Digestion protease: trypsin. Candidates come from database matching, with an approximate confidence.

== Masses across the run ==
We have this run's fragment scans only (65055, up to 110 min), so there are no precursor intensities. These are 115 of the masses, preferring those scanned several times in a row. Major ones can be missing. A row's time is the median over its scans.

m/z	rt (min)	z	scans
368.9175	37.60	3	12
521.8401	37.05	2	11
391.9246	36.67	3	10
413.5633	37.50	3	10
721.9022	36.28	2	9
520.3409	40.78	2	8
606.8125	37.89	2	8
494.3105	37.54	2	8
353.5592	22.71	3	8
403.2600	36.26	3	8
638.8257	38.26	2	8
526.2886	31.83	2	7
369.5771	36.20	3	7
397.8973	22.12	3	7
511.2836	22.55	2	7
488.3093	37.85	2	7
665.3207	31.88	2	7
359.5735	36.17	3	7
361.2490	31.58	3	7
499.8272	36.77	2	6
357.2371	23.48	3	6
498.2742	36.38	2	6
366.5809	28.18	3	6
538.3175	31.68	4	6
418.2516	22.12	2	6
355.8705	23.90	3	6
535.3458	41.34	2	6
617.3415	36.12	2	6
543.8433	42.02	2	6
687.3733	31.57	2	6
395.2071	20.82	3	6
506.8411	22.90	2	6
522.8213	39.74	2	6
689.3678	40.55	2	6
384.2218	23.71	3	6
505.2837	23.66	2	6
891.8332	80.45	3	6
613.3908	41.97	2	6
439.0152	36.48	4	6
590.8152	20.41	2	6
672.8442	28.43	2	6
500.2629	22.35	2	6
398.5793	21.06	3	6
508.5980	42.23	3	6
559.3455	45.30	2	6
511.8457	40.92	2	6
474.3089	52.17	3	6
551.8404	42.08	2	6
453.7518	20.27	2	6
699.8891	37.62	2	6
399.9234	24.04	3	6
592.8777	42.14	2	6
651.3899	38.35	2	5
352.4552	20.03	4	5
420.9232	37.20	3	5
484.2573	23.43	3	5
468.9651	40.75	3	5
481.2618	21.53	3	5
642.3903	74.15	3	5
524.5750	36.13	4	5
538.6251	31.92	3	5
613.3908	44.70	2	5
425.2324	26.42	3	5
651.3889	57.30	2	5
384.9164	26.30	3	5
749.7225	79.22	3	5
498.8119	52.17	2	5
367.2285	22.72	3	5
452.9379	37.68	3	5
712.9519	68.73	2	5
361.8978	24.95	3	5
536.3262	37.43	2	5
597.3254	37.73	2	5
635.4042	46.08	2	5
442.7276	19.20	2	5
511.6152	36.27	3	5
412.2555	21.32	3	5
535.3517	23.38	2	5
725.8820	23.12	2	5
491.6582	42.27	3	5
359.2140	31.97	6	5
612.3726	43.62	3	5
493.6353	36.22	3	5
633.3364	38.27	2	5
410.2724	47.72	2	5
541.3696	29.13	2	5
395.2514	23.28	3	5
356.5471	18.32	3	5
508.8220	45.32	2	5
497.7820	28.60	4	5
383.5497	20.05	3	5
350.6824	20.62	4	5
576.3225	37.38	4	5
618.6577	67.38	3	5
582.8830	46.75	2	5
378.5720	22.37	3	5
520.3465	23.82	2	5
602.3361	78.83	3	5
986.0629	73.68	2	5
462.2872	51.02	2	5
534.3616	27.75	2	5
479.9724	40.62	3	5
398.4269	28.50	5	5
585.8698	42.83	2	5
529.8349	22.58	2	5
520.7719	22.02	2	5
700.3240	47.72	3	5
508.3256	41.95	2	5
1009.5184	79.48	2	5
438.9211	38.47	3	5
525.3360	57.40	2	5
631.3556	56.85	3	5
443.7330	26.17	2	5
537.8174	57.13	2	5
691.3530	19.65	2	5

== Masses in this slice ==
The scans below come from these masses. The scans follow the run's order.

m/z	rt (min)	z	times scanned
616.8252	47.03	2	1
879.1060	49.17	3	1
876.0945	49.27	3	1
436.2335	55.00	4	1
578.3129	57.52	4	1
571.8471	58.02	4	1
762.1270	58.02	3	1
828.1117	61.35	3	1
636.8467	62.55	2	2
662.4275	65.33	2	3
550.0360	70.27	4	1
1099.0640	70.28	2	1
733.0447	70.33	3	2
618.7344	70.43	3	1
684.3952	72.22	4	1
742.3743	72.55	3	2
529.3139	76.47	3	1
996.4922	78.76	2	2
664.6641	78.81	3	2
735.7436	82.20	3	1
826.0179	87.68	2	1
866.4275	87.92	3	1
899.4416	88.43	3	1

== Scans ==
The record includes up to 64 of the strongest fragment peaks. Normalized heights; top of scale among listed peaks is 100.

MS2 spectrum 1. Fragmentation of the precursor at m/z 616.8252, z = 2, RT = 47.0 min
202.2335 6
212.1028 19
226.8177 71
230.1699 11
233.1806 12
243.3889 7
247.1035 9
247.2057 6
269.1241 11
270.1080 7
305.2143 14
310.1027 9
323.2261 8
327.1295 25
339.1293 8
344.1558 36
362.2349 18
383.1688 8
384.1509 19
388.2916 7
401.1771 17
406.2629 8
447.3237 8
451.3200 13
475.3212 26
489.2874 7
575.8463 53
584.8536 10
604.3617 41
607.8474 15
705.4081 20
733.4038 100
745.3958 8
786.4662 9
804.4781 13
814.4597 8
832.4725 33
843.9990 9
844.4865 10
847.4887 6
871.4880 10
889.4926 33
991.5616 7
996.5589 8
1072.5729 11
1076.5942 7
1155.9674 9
Labelled peaks: 733.4038 -> b4 | 604.3617 -> b3 | 344.1558 -> y3 | 889.4926 -> b6 | 832.4725 -> b5 | 475.3212 -> b2 | 327.1295 -> y3-NH3 | 705.4081 -> a4 | 212.1028 -> int(PN) | 384.1509 -> y4-NH3 | 362.2349 -> b1 | 401.1771 -> y4 | 305.2143 -> tag ion | 804.4781 -> a5 | 269.1241 -> int(GPN) | 871.4880 -> b6-H2O | 247.1035 -> y2 | 447.3237 -> a2 | 383.1688 -> y4-H2O | 814.4597 -> b5-H2O
Candidates, best first:
1. (+304.21)-GIEEVGPNN (confidence 0.99)

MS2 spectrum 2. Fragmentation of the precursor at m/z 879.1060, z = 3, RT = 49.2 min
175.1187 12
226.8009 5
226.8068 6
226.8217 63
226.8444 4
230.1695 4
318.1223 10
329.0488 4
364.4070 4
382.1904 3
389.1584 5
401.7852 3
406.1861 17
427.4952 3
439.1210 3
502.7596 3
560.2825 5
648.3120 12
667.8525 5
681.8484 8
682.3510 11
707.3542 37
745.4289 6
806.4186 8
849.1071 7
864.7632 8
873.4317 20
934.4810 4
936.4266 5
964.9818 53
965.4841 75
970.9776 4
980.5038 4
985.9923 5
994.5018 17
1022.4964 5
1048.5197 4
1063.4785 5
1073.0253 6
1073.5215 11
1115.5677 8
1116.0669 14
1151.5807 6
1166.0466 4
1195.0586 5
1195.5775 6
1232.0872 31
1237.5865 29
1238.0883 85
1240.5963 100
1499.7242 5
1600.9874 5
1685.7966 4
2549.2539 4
Labelled peaks: 965.4841 -> y17^2+ 13C | 964.9818 -> y17^2+ | 707.3542 -> b4 | 873.4317 -> precursor-NH3^3+ | 994.5018 -> b16^2+ | 406.1861 -> y3 | 1116.0669 -> b18^2+ 13C | 175.1187 -> y1 | 648.3120 -> y5 | 682.3510 -> b10^2+ 13C | 1073.5215 -> y19^2+ 13C | 318.1223 -> y2-NH3 | 806.4186 -> b5 | 1115.5677 -> b18^2+ | 681.8484 -> b10^2+ | 1073.0253 -> y19^2+ | 1022.4964 -> y18^2+ | 1063.4785 -> y9 | 1499.7242 -> y13-NH3 | 985.9923 -> b16-NH3^2+ | 389.1584 -> y3-NH3 | 934.4810 -> b6 | 1048.5197 -> b7
Candidates, best first:
1. (+304.21)-GETDVQNASRPIQASEIEAC(+57.02)R (confidence 0.99)

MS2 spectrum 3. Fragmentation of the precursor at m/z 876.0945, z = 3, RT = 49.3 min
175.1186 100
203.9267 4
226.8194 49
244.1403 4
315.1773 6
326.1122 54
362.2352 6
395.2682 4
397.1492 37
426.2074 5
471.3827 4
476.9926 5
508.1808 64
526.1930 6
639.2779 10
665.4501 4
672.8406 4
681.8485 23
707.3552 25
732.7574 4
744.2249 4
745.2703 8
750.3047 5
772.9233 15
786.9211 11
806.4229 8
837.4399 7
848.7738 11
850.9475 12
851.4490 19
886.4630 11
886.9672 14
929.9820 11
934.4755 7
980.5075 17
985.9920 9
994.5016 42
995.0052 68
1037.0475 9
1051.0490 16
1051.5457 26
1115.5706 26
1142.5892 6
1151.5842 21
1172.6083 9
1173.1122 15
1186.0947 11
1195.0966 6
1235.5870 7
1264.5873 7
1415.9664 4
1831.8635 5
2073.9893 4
Relative to scan 2, this peptide measures about 9.03 Da lighter. The peaks in common include that scan's b4, b5, b6, b10^2+, b16^2+, b18^2+ and y1. Shifted by that mass: scan 2's y3 to 397.1492, y5 to 639.2779.
Labelled peaks: 175.1186 -> y1 | 995.0052 -> b16^2+ 13C | 508.1808 -> y4-H2O | 326.1122 -> y2 | 994.5016 -> b16^2+ | 397.1492 -> y3 | 1051.5457 -> b17^2+ 13C | 1115.5706 -> b18^2+ | 707.3552 -> b4 | 681.8485 -> b10^2+ | 851.4490 -> b13^2+ 13C | 1051.0490 -> b17^2+ | 886.9672 -> b14^2+ 13C | 850.9475 -> b13^2+ | 786.9211 -> b12^2+ | 886.4630 -> b14^2+ | 929.9820 -> b15^2+ | 639.2779 -> y5 | 985.9920 -> b16-NH3^2+ | 806.4229 -> b5 | 934.4755 -> b6 | 1264.5873 -> y11 | 526.1930 -> y4 | 315.1773 -> int(ASR) | 362.2352 -> b1 | 750.3047 -> y6-H2O | 244.1403 -> int(SR) | 672.8406 -> b10-H2O^2+
Candidates, best first:
1. (+304.21)-GETDVQNASRPIQASEIEAC(+47.98)R (confidence 0.90)

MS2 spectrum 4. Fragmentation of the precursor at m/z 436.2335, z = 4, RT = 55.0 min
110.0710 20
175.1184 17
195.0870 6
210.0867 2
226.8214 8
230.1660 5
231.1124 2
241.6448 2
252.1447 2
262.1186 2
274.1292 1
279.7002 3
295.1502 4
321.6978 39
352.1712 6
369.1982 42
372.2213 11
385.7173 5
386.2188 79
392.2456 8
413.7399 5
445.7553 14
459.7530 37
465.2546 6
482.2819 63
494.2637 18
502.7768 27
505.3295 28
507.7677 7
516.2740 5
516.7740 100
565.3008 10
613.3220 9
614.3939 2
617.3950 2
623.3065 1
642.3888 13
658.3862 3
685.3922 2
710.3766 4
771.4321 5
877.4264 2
Labelled peaks: 516.7740 -> b6^2+ | 386.2188 -> b4^2+ | 482.2819 -> y4 | 369.1982 -> y3 | 321.6978 -> b3^2+ | 459.7530 -> b5^2+ | 505.3295 -> b2 | 110.0710 -> immonium H | 175.1184 -> y1 | 642.3888 -> b3 | 565.3008 -> b7^2+ | 613.3220 -> y5 | 392.2456 -> b1 | 507.7677 -> b6-H2O^2+ | 195.0870 -> int(GH) | 465.2546 -> y4-NH3 | 352.1712 -> y3-NH3 | 771.4321 -> b4 | 710.3766 -> y6 | 295.1502 -> y2-NH3 | 614.3939 -> a3 | 241.6448 -> y4^2+ | 262.1186 -> int(FN)
Candidates, best first:
1. (+304.21)-SLHEFNPMLGHR (confidence 0.99)

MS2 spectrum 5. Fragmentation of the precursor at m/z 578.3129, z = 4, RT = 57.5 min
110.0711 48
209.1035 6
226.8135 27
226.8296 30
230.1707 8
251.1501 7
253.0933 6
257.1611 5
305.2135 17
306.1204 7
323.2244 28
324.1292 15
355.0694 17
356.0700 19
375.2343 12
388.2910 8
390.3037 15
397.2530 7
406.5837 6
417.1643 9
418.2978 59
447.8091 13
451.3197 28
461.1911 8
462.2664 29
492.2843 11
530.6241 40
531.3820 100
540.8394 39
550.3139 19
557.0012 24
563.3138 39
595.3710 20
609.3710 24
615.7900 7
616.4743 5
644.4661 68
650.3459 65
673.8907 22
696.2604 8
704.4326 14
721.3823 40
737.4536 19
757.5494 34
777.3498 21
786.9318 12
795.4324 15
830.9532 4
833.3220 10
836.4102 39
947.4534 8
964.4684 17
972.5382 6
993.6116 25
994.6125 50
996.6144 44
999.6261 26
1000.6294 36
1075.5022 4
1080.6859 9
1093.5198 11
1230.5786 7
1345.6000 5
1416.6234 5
Labelled peaks: 531.3820 -> b2 | 644.4661 -> b3 | 650.3459 -> y6 | 418.2978 -> b1 | 110.0711 -> immonium H | 530.6241 -> b11^3+ | 721.3823 -> y7 | 563.3138 -> y5 | 540.8394 -> b7^2+ | 836.4102 -> y8 | 757.5494 -> b4 | 462.2664 -> y4 | 609.3710 -> b8^2+ | 673.8907 -> b9^2+ | 777.3498 -> y14^2+ | 305.2135 -> tag ion | 964.4684 -> y9 | 795.4324 -> b11^2+ | 324.1292 -> int(HAD) | 390.3037 -> a1 | 447.8091 -> b5^2+ | 375.2343 -> y3 | 1093.5198 -> y10 | 492.2843 -> b10^3+ | 461.1911 -> int(HADH) | 1230.5786 -> y11 | 615.7900 -> y11^2+ | 251.1501 -> int(LH) | 406.5837 -> b8^3+ | 209.1035 -> int(HA) | 253.0933 -> int(DH) | 1345.6000 -> y12 | 616.4743 -> a3 | 257.1611 -> y2-NH3 | 1416.6234 -> y13 | 1075.5022 -> y10-H2O | 830.9532 -> b12^2+
Candidates, best first:
1. (+304.21)-ILILHADHEQN(+0.98)ASTSTVR (confidence 0.99)

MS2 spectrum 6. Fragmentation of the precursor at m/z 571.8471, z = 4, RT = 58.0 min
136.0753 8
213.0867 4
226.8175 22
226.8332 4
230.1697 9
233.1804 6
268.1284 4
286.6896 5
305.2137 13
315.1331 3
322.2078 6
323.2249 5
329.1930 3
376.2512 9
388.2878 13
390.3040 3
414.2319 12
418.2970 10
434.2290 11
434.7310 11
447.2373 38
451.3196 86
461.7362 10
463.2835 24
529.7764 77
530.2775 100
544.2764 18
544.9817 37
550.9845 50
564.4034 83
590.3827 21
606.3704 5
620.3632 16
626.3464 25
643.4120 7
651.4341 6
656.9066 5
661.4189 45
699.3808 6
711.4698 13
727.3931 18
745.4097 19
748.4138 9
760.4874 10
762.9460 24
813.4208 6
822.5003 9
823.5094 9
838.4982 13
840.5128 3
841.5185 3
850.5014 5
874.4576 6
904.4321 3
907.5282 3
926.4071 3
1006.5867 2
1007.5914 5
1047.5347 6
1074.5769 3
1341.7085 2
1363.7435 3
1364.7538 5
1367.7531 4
Labelled peaks: 451.3196 -> y1 | 661.4189 -> b4 | 762.9460 -> y8^2+ | 590.3827 -> b3 | 305.2137 -> tag ion | 418.2970 -> b1 | 760.4874 -> b5 | 643.4120 -> b4-H2O | 651.4341 -> y3 | 874.4576 -> int(PDK(+304.21)ND) | 656.9066 -> y6^2+ | 390.3040 -> a1
Candidates, best first:
1. (+304.21)-IATAVPDK(+304.21)NDTVK(+304.21) (confidence 0.99)

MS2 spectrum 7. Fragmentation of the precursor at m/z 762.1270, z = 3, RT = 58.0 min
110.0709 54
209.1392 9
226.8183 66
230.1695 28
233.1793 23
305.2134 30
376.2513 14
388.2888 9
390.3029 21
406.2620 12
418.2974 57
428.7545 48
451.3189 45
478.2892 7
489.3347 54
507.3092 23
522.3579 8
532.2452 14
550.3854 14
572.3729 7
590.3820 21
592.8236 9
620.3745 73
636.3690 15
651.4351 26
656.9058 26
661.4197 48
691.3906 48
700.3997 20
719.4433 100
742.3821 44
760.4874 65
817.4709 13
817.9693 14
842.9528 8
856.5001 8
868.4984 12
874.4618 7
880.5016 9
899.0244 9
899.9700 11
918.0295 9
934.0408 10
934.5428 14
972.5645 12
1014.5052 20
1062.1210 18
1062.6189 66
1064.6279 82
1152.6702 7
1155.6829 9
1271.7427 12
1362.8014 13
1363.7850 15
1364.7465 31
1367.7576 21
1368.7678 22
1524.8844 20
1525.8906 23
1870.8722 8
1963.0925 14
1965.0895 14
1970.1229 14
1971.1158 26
Same neutral mass as scan 6, in a different charge state and at about the same time. Recurring here: scan 6's b1, b3, b4, b5, y1, y3 and y6^2+.
Labelled peaks: 760.4874 -> b5 | 418.2974 -> b1 | 489.3347 -> b2 | 661.4197 -> b4 | 451.3189 -> y1 | 305.2134 -> tag ion | 656.9058 -> y6^2+ | 651.4351 -> y3 | 1525.8906 -> y8 13C | 390.3029 -> a1 | 590.3820 -> b3 | 1524.8844 -> y8 | 550.3854 -> y2 | 817.9693 -> b10^2+ 13C | 934.5428 -> y12^2+ 13C | 817.4709 -> b10^2+ | 972.5645 -> b7 | 934.0408 -> y12^2+ | 880.5016 -> y5 | 874.4618 -> int(PDK(+304.21)ND) | 572.3729 -> b3-H2O
Candidates, best first:
1. (+304.21)-IATAVPDK(+304.21)NDTVK(+304.21) (confidence 0.99)
Probably mixed in: (+304.21)-ALMVHVGGDNM(+15.99)SDQPK(+304.21)PLGGGGER [z=4] - 532.2452 -> y6 | 620.3745 -> b3 | 719.4433 -> b4 | 742.3821 -> y8 | 856.5001 -> b5 | 1271.7427 -> y10

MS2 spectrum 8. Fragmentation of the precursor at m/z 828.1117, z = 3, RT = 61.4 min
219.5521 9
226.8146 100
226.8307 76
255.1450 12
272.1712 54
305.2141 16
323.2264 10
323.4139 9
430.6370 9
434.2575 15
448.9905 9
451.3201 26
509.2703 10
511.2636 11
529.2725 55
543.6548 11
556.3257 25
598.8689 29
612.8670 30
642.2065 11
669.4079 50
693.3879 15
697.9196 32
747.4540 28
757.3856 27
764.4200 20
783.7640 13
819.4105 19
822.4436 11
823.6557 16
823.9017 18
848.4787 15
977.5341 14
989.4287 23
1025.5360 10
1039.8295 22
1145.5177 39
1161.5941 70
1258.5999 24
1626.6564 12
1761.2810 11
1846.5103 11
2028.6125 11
Labelled peaks: 529.2725 -> y4 | 272.1712 -> y2 | 669.4079 -> b7^2+ | 1145.5177 -> y11 | 697.9196 -> b8^2+ | 612.8670 -> b6^2+ | 747.4540 -> b9^2+ | 556.3257 -> b5^2+ | 1258.5999 -> y12 | 989.4287 -> y9 | 305.2141 -> tag ion | 434.2575 -> b1 | 977.5341 -> b14^2+ | 255.1450 -> y2-NH3 | 822.4436 -> precursor-NH3^3+ | 511.2636 -> y4-H2O
Candidates, best first:
1. (+304.21)-EK(+304.21)MGGLLGVSNGSDQEPR (confidence 0.90)

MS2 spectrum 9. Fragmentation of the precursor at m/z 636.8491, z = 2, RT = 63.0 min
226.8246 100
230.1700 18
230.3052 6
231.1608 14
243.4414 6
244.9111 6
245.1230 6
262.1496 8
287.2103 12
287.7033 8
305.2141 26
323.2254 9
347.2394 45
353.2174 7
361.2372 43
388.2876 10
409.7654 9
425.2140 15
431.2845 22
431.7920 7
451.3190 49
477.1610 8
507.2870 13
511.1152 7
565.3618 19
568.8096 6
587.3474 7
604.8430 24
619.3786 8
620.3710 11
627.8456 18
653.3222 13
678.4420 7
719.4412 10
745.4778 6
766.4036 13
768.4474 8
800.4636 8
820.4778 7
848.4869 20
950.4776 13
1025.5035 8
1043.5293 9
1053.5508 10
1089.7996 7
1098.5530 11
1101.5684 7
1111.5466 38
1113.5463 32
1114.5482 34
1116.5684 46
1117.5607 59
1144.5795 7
Labelled peaks: 305.2141 -> tag ion | 848.4869 -> b4 | 627.8456 -> precursor-H2O^2+ | 425.2140 -> y3 | 653.3222 -> y5 | 507.2870 -> b1 | 766.4036 -> y6 | 620.3710 -> b2 | 719.4412 -> b3 | 262.1496 -> y2 | 245.1230 -> y2-NH3
Candidates, best first:
1. (+304.21)-W(+15.99)LVEYSR (confidence 0.40)

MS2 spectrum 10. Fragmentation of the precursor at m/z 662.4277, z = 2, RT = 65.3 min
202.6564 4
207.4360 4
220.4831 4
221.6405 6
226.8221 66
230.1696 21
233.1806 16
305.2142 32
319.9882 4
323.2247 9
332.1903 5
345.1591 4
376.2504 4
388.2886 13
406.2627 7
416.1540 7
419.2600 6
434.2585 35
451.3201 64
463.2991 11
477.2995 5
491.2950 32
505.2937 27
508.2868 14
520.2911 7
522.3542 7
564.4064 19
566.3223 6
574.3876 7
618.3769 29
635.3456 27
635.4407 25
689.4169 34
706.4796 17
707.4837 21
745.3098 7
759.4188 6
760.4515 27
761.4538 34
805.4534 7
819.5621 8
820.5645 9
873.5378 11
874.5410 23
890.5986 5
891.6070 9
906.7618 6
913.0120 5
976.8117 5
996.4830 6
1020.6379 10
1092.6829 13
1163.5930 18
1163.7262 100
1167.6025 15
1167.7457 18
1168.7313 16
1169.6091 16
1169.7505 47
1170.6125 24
Labelled peaks: 451.3201 -> y1 | 434.2585 -> b1 | 689.4169 -> b4 | 305.2142 -> tag ion | 618.3769 -> b3 | 760.4515 -> b5 | 505.2937 -> b2 | 635.4407 -> y3 | 564.4064 -> y2 | 706.4796 -> y4 | 873.5378 -> b6 | 820.5645 -> y5 13C | 819.5621 -> y5 | 406.2627 -> a1 | 890.5986 -> y6 | 477.2995 -> a2
Candidates, best first:
1. (+304.21)-EALAALK(+304.21) (confidence 0.95)

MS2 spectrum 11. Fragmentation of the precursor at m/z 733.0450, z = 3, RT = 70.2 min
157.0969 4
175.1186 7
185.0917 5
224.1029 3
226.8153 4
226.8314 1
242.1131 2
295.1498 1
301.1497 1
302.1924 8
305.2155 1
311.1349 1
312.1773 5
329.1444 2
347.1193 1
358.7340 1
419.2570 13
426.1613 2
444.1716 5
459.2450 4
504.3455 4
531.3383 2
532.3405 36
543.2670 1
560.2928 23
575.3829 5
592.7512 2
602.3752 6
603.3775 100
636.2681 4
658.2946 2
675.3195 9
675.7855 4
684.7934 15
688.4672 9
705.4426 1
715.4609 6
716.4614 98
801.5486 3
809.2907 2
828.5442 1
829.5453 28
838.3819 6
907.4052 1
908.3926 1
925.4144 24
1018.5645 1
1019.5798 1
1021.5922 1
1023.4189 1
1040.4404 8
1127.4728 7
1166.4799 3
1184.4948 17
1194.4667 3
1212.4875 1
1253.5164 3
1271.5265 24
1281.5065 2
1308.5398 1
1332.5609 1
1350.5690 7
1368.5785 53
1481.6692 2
Labelled peaks: 603.3775 -> b3 | 716.4614 -> b4 | 1368.5785 -> y12 | 532.3405 -> b2 | 829.5453 -> b5 | 925.4144 -> y7 | 1271.5265 -> y11 | 560.2928 -> y4 | 1184.4948 -> y10 | 684.7934 -> y12^2+ | 419.2570 -> b1 | 675.3195 -> y5 | 688.4672 -> a4 | 1040.4404 -> y8 | 1127.4728 -> y9 | 1350.5690 -> y12-H2O | 175.1186 -> y1 | 838.3819 -> y6 | 575.3829 -> a3 | 444.1716 -> int(PSGSD) | 185.0917 -> int(PS) | 312.1773 -> y2 | 636.2681 -> y11^2+ | 504.3455 -> a2 | 157.0969 -> int(PS-CO) | 459.2450 -> y3 | 675.7855 -> y12-H2O^2+ | 801.5486 -> a5 | 1253.5164 -> y11-H2O | 1166.4799 -> y10-H2O | 224.1029 -> int(PSG-H2O) | 242.1131 -> int(PSG) | 329.1444 -> int(PSGS) | 592.7512 -> y10^2+ | 1481.6692 -> y13 | 658.2946 -> y5-NH3 | 295.1498 -> y2-NH3 | 907.4052 -> y7-H2O | 347.1193 -> int(SGSD) | 908.3926 -> y7-NH3 | 1023.4189 -> y8-NH3 | 543.2670 -> y4-NH3 | 305.2155 -> tag ion
Candidates, best first:
1. (+304.21)-NLALLPSGSDSYDTFHR (confidence 0.99)

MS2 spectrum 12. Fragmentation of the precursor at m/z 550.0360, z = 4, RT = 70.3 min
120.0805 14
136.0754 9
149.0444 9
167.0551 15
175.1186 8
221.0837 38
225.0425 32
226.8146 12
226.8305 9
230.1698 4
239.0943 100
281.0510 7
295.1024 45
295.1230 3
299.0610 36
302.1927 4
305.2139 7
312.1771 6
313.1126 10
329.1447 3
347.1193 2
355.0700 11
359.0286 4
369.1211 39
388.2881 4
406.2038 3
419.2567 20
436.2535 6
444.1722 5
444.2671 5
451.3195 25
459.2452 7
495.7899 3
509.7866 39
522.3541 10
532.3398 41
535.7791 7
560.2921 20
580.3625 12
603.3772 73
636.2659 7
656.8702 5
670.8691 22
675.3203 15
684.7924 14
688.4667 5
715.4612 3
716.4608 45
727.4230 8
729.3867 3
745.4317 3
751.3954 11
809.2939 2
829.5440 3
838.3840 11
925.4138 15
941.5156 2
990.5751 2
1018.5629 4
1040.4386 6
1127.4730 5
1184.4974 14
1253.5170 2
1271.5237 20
Same neutral mass as scan 11, at another charge and at about the same time. The peaks in common include scan 11's y6, y7, y8, y9, y10, y11, y11^2+ and y12^2+.
Labelled peaks: 603.3772 -> b3 | 716.4608 -> b4 | 532.3398 -> b2 | 1271.5237 -> y11 | 419.2567 -> b1 | 560.2921 -> y4 | 925.4138 -> y7 | 675.3203 -> y5 | 120.0805 -> immonium F | 1184.4974 -> y10 | 684.7924 -> y12^2+ | 838.3840 -> y6 | 136.0754 -> immonium Y | 175.1186 -> y1 | 636.2659 -> y11^2+ | 305.2139 -> tag ion | 459.2452 -> y3 | 1040.4386 -> y8 | 312.1771 -> y2 | 688.4667 -> a4 | 1127.4730 -> y9 | 444.1722 -> int(PSGSD) | 829.5440 -> b5 | 329.1447 -> int(PSGS) | 1253.5170 -> y11-H2O | 347.1193 -> int(SGSD)
Candidates, best first:
1. (+304.21)-NLALLPSGSDSYDTFHR (confidence 0.99)

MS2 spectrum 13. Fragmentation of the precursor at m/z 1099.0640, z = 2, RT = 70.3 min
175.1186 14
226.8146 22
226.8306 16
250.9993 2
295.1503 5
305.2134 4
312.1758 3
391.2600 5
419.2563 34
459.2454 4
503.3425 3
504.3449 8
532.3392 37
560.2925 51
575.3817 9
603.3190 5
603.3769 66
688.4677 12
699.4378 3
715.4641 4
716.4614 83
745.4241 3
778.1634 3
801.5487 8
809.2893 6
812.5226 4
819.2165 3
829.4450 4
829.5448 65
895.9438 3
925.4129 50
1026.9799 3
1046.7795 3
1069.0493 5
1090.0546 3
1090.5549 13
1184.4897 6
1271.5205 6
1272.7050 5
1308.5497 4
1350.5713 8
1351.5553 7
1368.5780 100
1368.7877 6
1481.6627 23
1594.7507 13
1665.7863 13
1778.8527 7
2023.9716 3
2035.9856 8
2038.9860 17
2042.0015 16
Same neutral mass as scan 11, at another charge and at about the same time. The peaks in common include that scan's y2, y3, y4, y7, y10, y11, y12 and y13.
Labelled peaks: 1368.5780 -> y12 | 716.4614 -> b4 | 603.3769 -> b3 | 829.5448 -> b5 | 560.2925 -> y4 | 925.4129 -> y7 | 532.3392 -> b2 | 419.2563 -> b1 | 1481.6627 -> y13 | 175.1186 -> y1 | 1594.7507 -> y14 | 1665.7863 -> y15 | 1090.5549 -> precursor-NH3^2+ | 688.4677 -> a4 | 575.3817 -> a3 | 1350.5713 -> y12-H2O | 801.5487 -> a5 | 504.3449 -> a2 | 1778.8527 -> y16 | 1351.5553 -> y12-NH3 | 1271.5205 -> y11 | 1184.4897 -> y10 | 1272.7050 -> b10 | 391.2600 -> a1 | 295.1503 -> y2-NH3 | 305.2134 -> tag ion | 459.2454 -> y3 | 812.5226 -> b5-NH3 | 699.4378 -> b4-NH3 | 312.1758 -> y2 | 1090.0546 -> precursor-H2O^2+
Candidates, best first:
1. (+304.21)-NLALLPSGSDSYDTFHR (confidence 0.99)

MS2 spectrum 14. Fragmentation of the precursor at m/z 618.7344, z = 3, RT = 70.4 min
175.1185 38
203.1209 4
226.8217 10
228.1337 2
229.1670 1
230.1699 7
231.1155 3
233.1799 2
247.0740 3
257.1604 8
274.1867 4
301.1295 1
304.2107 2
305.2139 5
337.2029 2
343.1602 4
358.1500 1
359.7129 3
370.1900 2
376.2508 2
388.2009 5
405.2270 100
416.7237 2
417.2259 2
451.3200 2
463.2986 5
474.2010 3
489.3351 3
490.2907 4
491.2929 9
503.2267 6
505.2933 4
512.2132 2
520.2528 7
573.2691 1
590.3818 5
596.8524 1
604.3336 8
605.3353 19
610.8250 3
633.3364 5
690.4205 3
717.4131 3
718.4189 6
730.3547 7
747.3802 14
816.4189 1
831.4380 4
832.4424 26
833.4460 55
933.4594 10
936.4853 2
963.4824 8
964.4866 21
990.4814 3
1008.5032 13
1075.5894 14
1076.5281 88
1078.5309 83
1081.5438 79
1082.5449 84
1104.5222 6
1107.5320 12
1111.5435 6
Labelled peaks: no ion series assigned
Candidates, best first: no confident match
A peptide near this m/z would explain some peaks: (+304.21)-WNIDMVR [z=2] - 175.1185 -> y1 | 274.1867 -> y2 | 405.2270 -> y3 | 520.2528 -> y4 | 605.3353 -> b2 | 633.3364 -> y5 | 718.4189 -> b3 | 747.3802 -> y6 | 833.4460 -> b4 | 964.4866 -> b5

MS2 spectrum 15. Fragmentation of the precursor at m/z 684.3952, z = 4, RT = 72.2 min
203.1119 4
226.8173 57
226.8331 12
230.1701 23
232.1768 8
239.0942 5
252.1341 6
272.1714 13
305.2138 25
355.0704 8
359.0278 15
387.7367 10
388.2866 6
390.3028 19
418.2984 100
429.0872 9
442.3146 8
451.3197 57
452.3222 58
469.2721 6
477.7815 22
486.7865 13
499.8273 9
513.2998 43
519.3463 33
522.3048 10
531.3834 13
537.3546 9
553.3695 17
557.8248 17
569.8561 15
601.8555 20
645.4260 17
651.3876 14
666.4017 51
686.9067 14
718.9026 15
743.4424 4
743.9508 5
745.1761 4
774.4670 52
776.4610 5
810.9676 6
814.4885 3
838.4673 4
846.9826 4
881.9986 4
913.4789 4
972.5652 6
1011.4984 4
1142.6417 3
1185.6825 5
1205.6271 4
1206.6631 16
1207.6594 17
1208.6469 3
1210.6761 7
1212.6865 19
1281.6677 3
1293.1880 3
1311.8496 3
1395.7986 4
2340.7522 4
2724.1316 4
Labelled peaks: 418.2984 -> b1 | 451.3197 -> y1 | 774.4670 -> b4 | 305.2138 -> tag ion | 601.8555 -> y5^2+ | 390.3028 -> a1 | 645.4260 -> b3 | 569.8561 -> y5-CH4SO^2+ | 718.9026 -> y7^2+ | 686.9067 -> y7-CH4SO^2+ | 531.3834 -> b2 | 499.8273 -> y3^2+ | 442.3146 -> y2^2+ | 972.5652 -> b6 | 810.9676 -> y9^2+ | 1185.6825 -> b9 | 881.9986 -> y11^2+
Candidates, best first:
1. (+304.21)-IINEPTAAALAYGM(+15.99)DK(+304.21)K(+304.21) (confidence 0.99)

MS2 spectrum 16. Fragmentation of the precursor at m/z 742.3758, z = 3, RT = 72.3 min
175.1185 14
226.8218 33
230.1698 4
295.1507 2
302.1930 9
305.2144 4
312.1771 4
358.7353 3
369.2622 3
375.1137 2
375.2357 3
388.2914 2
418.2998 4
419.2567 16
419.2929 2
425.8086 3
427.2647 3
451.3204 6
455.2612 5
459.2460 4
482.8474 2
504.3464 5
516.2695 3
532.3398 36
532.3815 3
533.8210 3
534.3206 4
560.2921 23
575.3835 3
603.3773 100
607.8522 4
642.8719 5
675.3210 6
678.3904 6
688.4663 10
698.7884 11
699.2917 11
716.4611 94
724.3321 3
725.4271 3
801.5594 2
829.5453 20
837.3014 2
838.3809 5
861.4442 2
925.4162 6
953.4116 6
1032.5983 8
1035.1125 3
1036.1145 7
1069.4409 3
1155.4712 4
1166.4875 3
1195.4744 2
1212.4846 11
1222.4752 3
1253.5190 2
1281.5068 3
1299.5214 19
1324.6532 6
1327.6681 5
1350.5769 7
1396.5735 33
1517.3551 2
Labelled peaks: 603.3773 -> b3 | 716.4611 -> b4 | 532.3398 -> b2 | 1396.5735 -> y12 | 560.2921 -> y4 | 829.5453 -> b5 | 1299.5214 -> y11 | 419.2567 -> b1 | 175.1185 -> y1 | 699.2917 -> y12^2+ 13C | 1212.4846 -> y10 | 698.7884 -> y12^2+ | 688.4663 -> a4 | 675.3210 -> y5 | 925.4162 -> y7 | 504.3464 -> a2 | 838.3809 -> y6 | 459.2460 -> y3 | 305.2144 -> tag ion | 312.1771 -> y2 | 1155.4712 -> y9 | 575.3835 -> a3 | 1281.5068 -> y11-H2O | 375.1137 -> int(SGS(+27.99)D) | 295.1507 -> y2-NH3
Candidates, best first:
1. (+304.21)-NLALLPSGS(+27.99)DSYDTFHR (confidence 0.45)
2. (+304.21)-NLALLPSGSDS(+27.99)YDTFHR (confidence 0.40)
The fragments leave the site open.

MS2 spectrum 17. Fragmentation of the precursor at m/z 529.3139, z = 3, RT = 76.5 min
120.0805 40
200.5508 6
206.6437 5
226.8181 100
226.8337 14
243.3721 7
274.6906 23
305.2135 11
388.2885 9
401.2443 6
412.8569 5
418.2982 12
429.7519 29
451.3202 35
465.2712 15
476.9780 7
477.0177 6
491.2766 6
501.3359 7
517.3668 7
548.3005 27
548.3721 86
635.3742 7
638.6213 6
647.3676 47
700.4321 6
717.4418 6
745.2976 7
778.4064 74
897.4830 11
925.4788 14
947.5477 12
Labelled peaks: 548.3721 -> y2 | 778.4064 -> b5 | 647.3676 -> b4 | 120.0805 -> immonium F | 451.3202 -> y1 | 548.3005 -> b3 | 274.6906 -> y2^2+ | 925.4788 -> b6 | 897.4830 -> a6 | 305.2135 -> tag ion
Candidates, best first:
1. (+304.21)-AGDVMFIPK(+304.21) (confidence 0.99)

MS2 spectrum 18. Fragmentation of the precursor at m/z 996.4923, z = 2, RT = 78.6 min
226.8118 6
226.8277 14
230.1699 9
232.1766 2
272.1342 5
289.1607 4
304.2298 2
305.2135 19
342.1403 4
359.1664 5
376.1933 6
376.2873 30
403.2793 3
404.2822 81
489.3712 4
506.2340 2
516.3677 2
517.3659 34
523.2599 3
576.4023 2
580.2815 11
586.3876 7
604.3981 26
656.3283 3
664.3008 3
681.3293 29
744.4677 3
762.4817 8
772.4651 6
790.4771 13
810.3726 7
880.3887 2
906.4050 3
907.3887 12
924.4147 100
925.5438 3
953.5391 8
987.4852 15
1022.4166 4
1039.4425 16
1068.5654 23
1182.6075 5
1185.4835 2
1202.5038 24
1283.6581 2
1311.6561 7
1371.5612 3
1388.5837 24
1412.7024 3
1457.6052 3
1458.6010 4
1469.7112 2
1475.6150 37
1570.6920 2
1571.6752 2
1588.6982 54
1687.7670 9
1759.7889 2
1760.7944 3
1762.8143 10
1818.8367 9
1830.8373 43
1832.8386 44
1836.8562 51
Labelled peaks: 924.4147 -> y8 | 404.2822 -> b1 | 1588.6982 -> y13 | 1475.6150 -> y12 | 517.3659 -> b2 | 376.2873 -> a1 | 681.3293 -> y6 | 604.3981 -> b3 | 1202.5038 -> y10 | 1388.5837 -> y11 | 1068.5654 -> b6 | 305.2135 -> tag ion | 1039.4425 -> y9 | 987.4852 -> precursor-H2O^2+ | 790.4771 -> b4 | 907.3887 -> y8-NH3 | 580.2815 -> y5 | 762.4817 -> a4 | 953.5391 -> b5 | 586.3876 -> b3-H2O | 810.3726 -> y7 | 1311.6561 -> b8 | 772.4651 -> b4-H2O | 376.1933 -> y3 | 272.1342 -> y2-NH3 | 359.1664 -> y3-NH3 | 1182.6075 -> b7 | 1022.4166 -> y9-NH3 | 289.1607 -> y2 | 1458.6010 -> y12-NH3 | 489.3712 -> a2 | 523.2599 -> y4 | 664.3008 -> y6-NH3 | 906.4050 -> y8-H2O | 925.5438 -> a5 | 1457.6052 -> y12-H2O | 1371.5612 -> y11-NH3 | 1412.7024 -> b9 | 1469.7112 -> b10 | 1570.6920 -> y13-H2O | 506.2340 -> y4-NH3 | 1185.4835 -> y10-NH3 | 1283.6581 -> a8 | 576.4023 -> a3 | 1571.6752 -> y13-NH3
Candidates, best first:
1. (+304.21)-VLSWYDNETGFSNR (confidence 0.99)

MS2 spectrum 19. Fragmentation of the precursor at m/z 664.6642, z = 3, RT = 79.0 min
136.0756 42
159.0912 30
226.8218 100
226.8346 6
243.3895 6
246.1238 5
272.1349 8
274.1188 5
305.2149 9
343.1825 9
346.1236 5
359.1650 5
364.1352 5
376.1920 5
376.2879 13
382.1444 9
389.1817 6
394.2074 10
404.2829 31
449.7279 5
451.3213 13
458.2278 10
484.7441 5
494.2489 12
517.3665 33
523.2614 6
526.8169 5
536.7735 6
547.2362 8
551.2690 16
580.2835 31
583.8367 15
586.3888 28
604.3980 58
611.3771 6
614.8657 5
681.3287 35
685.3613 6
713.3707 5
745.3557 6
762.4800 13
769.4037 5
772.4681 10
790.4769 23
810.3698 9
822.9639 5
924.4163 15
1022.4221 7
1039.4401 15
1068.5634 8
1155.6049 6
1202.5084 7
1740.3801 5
Same neutral mass as scan 18, in a different charge state and at about the same time. Recurring here: scan 18's y3, y4, y5, y6, y7, y8, y9 and y10.
Labelled peaks: 604.3980 -> b3 | 136.0756 -> immonium Y | 681.3287 -> y6 | 517.3665 -> b2 | 580.2835 -> y5 | 404.2829 -> b1 | 159.0912 -> immonium W | 586.3888 -> b3-H2O | 790.4769 -> b4 | 924.4163 -> y8 | 1039.4401 -> y9 | 376.2879 -> a1 | 762.4800 -> a4 | 772.4681 -> b4-H2O | 305.2149 -> tag ion | 810.3698 -> y7 | 272.1349 -> y2-NH3 | 1068.5634 -> b6 | 1022.4221 -> y9-NH3 | 1202.5084 -> y10 | 523.2614 -> y4 | 376.1920 -> y3 | 359.1650 -> y3-NH3 | 274.1188 -> int(SW) | 246.1238 -> int(SW-CO)
Candidates, best first:
1. (+304.21)-VLSWYDNETGFSNR (confidence 0.99)

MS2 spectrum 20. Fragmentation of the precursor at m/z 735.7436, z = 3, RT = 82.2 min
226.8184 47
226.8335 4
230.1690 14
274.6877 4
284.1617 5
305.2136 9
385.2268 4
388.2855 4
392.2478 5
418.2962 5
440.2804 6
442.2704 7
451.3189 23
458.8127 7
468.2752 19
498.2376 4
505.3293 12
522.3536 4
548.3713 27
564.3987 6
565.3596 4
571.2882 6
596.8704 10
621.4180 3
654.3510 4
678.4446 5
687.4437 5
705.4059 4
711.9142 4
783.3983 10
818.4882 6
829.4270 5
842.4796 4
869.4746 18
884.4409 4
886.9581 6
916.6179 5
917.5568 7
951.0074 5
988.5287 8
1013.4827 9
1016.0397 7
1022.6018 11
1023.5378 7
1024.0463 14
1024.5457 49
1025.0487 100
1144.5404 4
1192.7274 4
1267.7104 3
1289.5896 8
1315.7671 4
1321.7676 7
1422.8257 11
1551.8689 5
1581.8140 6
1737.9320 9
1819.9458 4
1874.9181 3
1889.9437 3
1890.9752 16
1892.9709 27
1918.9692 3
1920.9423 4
Labelled peaks: 548.3713 -> y2 | 451.3189 -> y1 | 468.2752 -> b1 | 869.4746 -> y11^2+ | 1422.8257 -> y9 | 596.8704 -> y7^2+ | 783.3983 -> b3 | 1013.4827 -> b5 | 305.2136 -> tag ion | 1737.9320 -> y11 | 1289.5896 -> b7 | 1321.7676 -> y8 | 458.8127 -> y5^2+ | 440.2804 -> a1 | 1551.8689 -> y10 | 829.4270 -> b10^2+ | 687.4437 -> y3-NH3 | 916.6179 -> y5 | 1192.7274 -> y7 | 711.9142 -> y9^2+ | 654.3510 -> b2 | 274.6877 -> y2^2+ | 884.4409 -> b4
Candidates, best first:
1. (+304.21)-YWETEFEVLRPK(+304.21) (confidence 0.99)

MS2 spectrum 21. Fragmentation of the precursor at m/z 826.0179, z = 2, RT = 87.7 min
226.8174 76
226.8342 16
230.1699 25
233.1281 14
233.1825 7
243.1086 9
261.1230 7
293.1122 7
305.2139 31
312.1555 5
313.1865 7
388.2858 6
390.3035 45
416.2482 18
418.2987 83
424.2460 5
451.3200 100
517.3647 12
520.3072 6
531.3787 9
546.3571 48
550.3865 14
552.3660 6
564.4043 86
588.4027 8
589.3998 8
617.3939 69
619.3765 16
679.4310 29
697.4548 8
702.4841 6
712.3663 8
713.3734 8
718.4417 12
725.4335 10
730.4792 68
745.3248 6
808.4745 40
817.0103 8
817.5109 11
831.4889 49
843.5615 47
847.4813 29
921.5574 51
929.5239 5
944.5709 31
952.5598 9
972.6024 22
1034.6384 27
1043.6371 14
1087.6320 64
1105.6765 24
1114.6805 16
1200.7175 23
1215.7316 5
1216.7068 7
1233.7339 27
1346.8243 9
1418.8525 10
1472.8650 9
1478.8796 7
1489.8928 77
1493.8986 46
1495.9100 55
Labelled peaks: 451.3200 -> y1 | 564.4043 -> y2 | 418.2987 -> b1 | 617.3939 -> b3 | 730.4792 -> b4 | 1087.6320 -> b7 | 921.5574 -> y5 | 546.3571 -> b2 | 843.5615 -> b5 | 390.3035 -> a1 | 808.4745 -> y4 | 305.2139 -> tag ion | 679.4310 -> y3 | 1034.6384 -> y6 | 1233.7339 -> y8 | 1105.6765 -> y7 | 1200.7175 -> b8 | 972.6024 -> b6 | 817.5109 -> precursor-NH3^2+ | 589.3998 -> a3 | 817.0103 -> precursor-H2O^2+ | 313.1865 -> int(QAI) | 1216.7068 -> y8-NH3 | 702.4841 -> a4 | 1215.7316 -> y8-H2O
Candidates, best first:
1. (+304.21)-IQAIIEDIK(+304.21) (confidence 0.99)

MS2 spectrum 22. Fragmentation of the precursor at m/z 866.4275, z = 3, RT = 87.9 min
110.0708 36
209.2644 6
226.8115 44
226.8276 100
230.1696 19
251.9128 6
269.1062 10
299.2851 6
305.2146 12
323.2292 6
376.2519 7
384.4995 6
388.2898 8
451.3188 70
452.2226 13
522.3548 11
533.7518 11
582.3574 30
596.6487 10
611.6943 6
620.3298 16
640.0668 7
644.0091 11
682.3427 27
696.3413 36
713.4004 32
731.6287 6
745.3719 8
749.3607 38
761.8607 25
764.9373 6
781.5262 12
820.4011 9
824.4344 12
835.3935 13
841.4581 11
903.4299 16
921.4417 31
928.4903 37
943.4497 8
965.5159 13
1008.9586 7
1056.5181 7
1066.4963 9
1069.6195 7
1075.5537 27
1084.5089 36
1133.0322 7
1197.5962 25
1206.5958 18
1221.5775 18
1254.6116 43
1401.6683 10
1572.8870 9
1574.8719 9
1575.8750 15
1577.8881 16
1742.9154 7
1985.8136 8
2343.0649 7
Labelled peaks: 451.3188 -> y1 | 1254.6116 -> b9 | 749.3607 -> b4 | 928.4903 -> y5 | 1084.5089 -> b7 | 110.0708 -> immonium H | 696.3413 -> b10^2+ | 713.4004 -> y3 | 921.4417 -> b6 | 582.3574 -> y2 | 1075.5537 -> y6 | 761.8607 -> b11^2+ | 1197.5962 -> b8 | 1206.5958 -> y7 | 903.4299 -> b6-H2O | 835.3935 -> b12^2+ | 305.2146 -> tag ion | 824.4344 -> y4-NH3 | 841.4581 -> y4 | 269.1062 -> int(HM) | 820.4011 -> b5 | 1066.4963 -> b7-H2O | 1056.5181 -> a7 | 376.2519 -> b1
Candidates, best first:
1. (+304.21)-AEEDATYLGHMFSQMMK(+304.21) (confidence 0.99)

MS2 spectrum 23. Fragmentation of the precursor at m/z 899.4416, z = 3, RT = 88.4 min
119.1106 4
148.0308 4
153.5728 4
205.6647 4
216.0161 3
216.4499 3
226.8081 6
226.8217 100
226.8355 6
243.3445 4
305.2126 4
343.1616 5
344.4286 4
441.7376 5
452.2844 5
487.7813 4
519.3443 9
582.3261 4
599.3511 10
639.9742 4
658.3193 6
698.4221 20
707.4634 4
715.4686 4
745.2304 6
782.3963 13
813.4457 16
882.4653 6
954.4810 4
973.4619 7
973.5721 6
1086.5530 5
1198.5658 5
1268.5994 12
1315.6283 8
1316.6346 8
Labelled peaks: 698.4221 -> b3 | 813.4457 -> b4 | 782.3963 -> y6 | 1268.5994 -> y11 | 599.3511 -> b2 | 1316.6346 -> b8 13C | 1315.6283 -> b8 | 973.4619 -> b5 | 343.1616 -> int(LND) | 452.2844 -> b1 | 1086.5530 -> b6 | 305.2126 -> tag ion | 954.4810 -> y8
Candidates, best first:
1. (+304.21)-FFVDC(+57.02)LNDLANETAPEMIRH (confidence 0.99)

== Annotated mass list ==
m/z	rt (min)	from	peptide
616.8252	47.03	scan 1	(+304.21)-GIEEVGPNN
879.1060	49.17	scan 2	(+304.21)-GETDVQNASRPIQASEIEAC(+57.02)R
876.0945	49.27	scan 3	(+304.21)-GETDVQNASRPIQASEIEAC(+47.98)R
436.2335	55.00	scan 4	(+304.21)-SLHEFNPMLGHR
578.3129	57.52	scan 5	(+304.21)-ILILHADHEQN(+0.98)ASTSTVR
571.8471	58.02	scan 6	(+304.21)-IATAVPDK(+304.21)NDTVK(+304.21)
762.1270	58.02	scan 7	(+304.21)-IATAVPDK(+304.21)NDTVK(+304.21)
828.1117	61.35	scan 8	(+304.21)-EK(+304.21)MGGLLGVSNGSDQEPR
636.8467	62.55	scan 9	(+304.21)-W(+15.99)LVEYSR (only a guess)
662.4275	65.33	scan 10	(+304.21)-EALAALK(+304.21)
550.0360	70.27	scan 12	(+304.21)-NLALLPSGSDSYDTFHR
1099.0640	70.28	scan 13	(+304.21)-NLALLPSGSDSYDTFHR
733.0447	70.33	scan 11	(+304.21)-NLALLPSGSDSYDTFHR
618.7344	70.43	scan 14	unknown
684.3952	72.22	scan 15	(+304.21)-IINEPTAAALAYGM(+15.99)DK(+304.21)K(+304.21)
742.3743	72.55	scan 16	(+304.21)-NLALLPSGS(+27.99)DSYDTFHR (site uncertain)
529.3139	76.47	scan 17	(+304.21)-AGDVMFIPK(+304.21)
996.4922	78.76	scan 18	(+304.21)-VLSWYDNETGFSNR
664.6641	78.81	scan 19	(+304.21)-VLSWYDNETGFSNR
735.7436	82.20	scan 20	(+304.21)-YWETEFEVLRPK(+304.21)
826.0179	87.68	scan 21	(+304.21)-IQAIIEDIK(+304.21)
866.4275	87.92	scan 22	(+304.21)-AEEDATYLGHMFSQMMK(+304.21)
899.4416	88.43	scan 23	(+304.21)-FFVDC(+57.02)LNDLANETAPEMIRH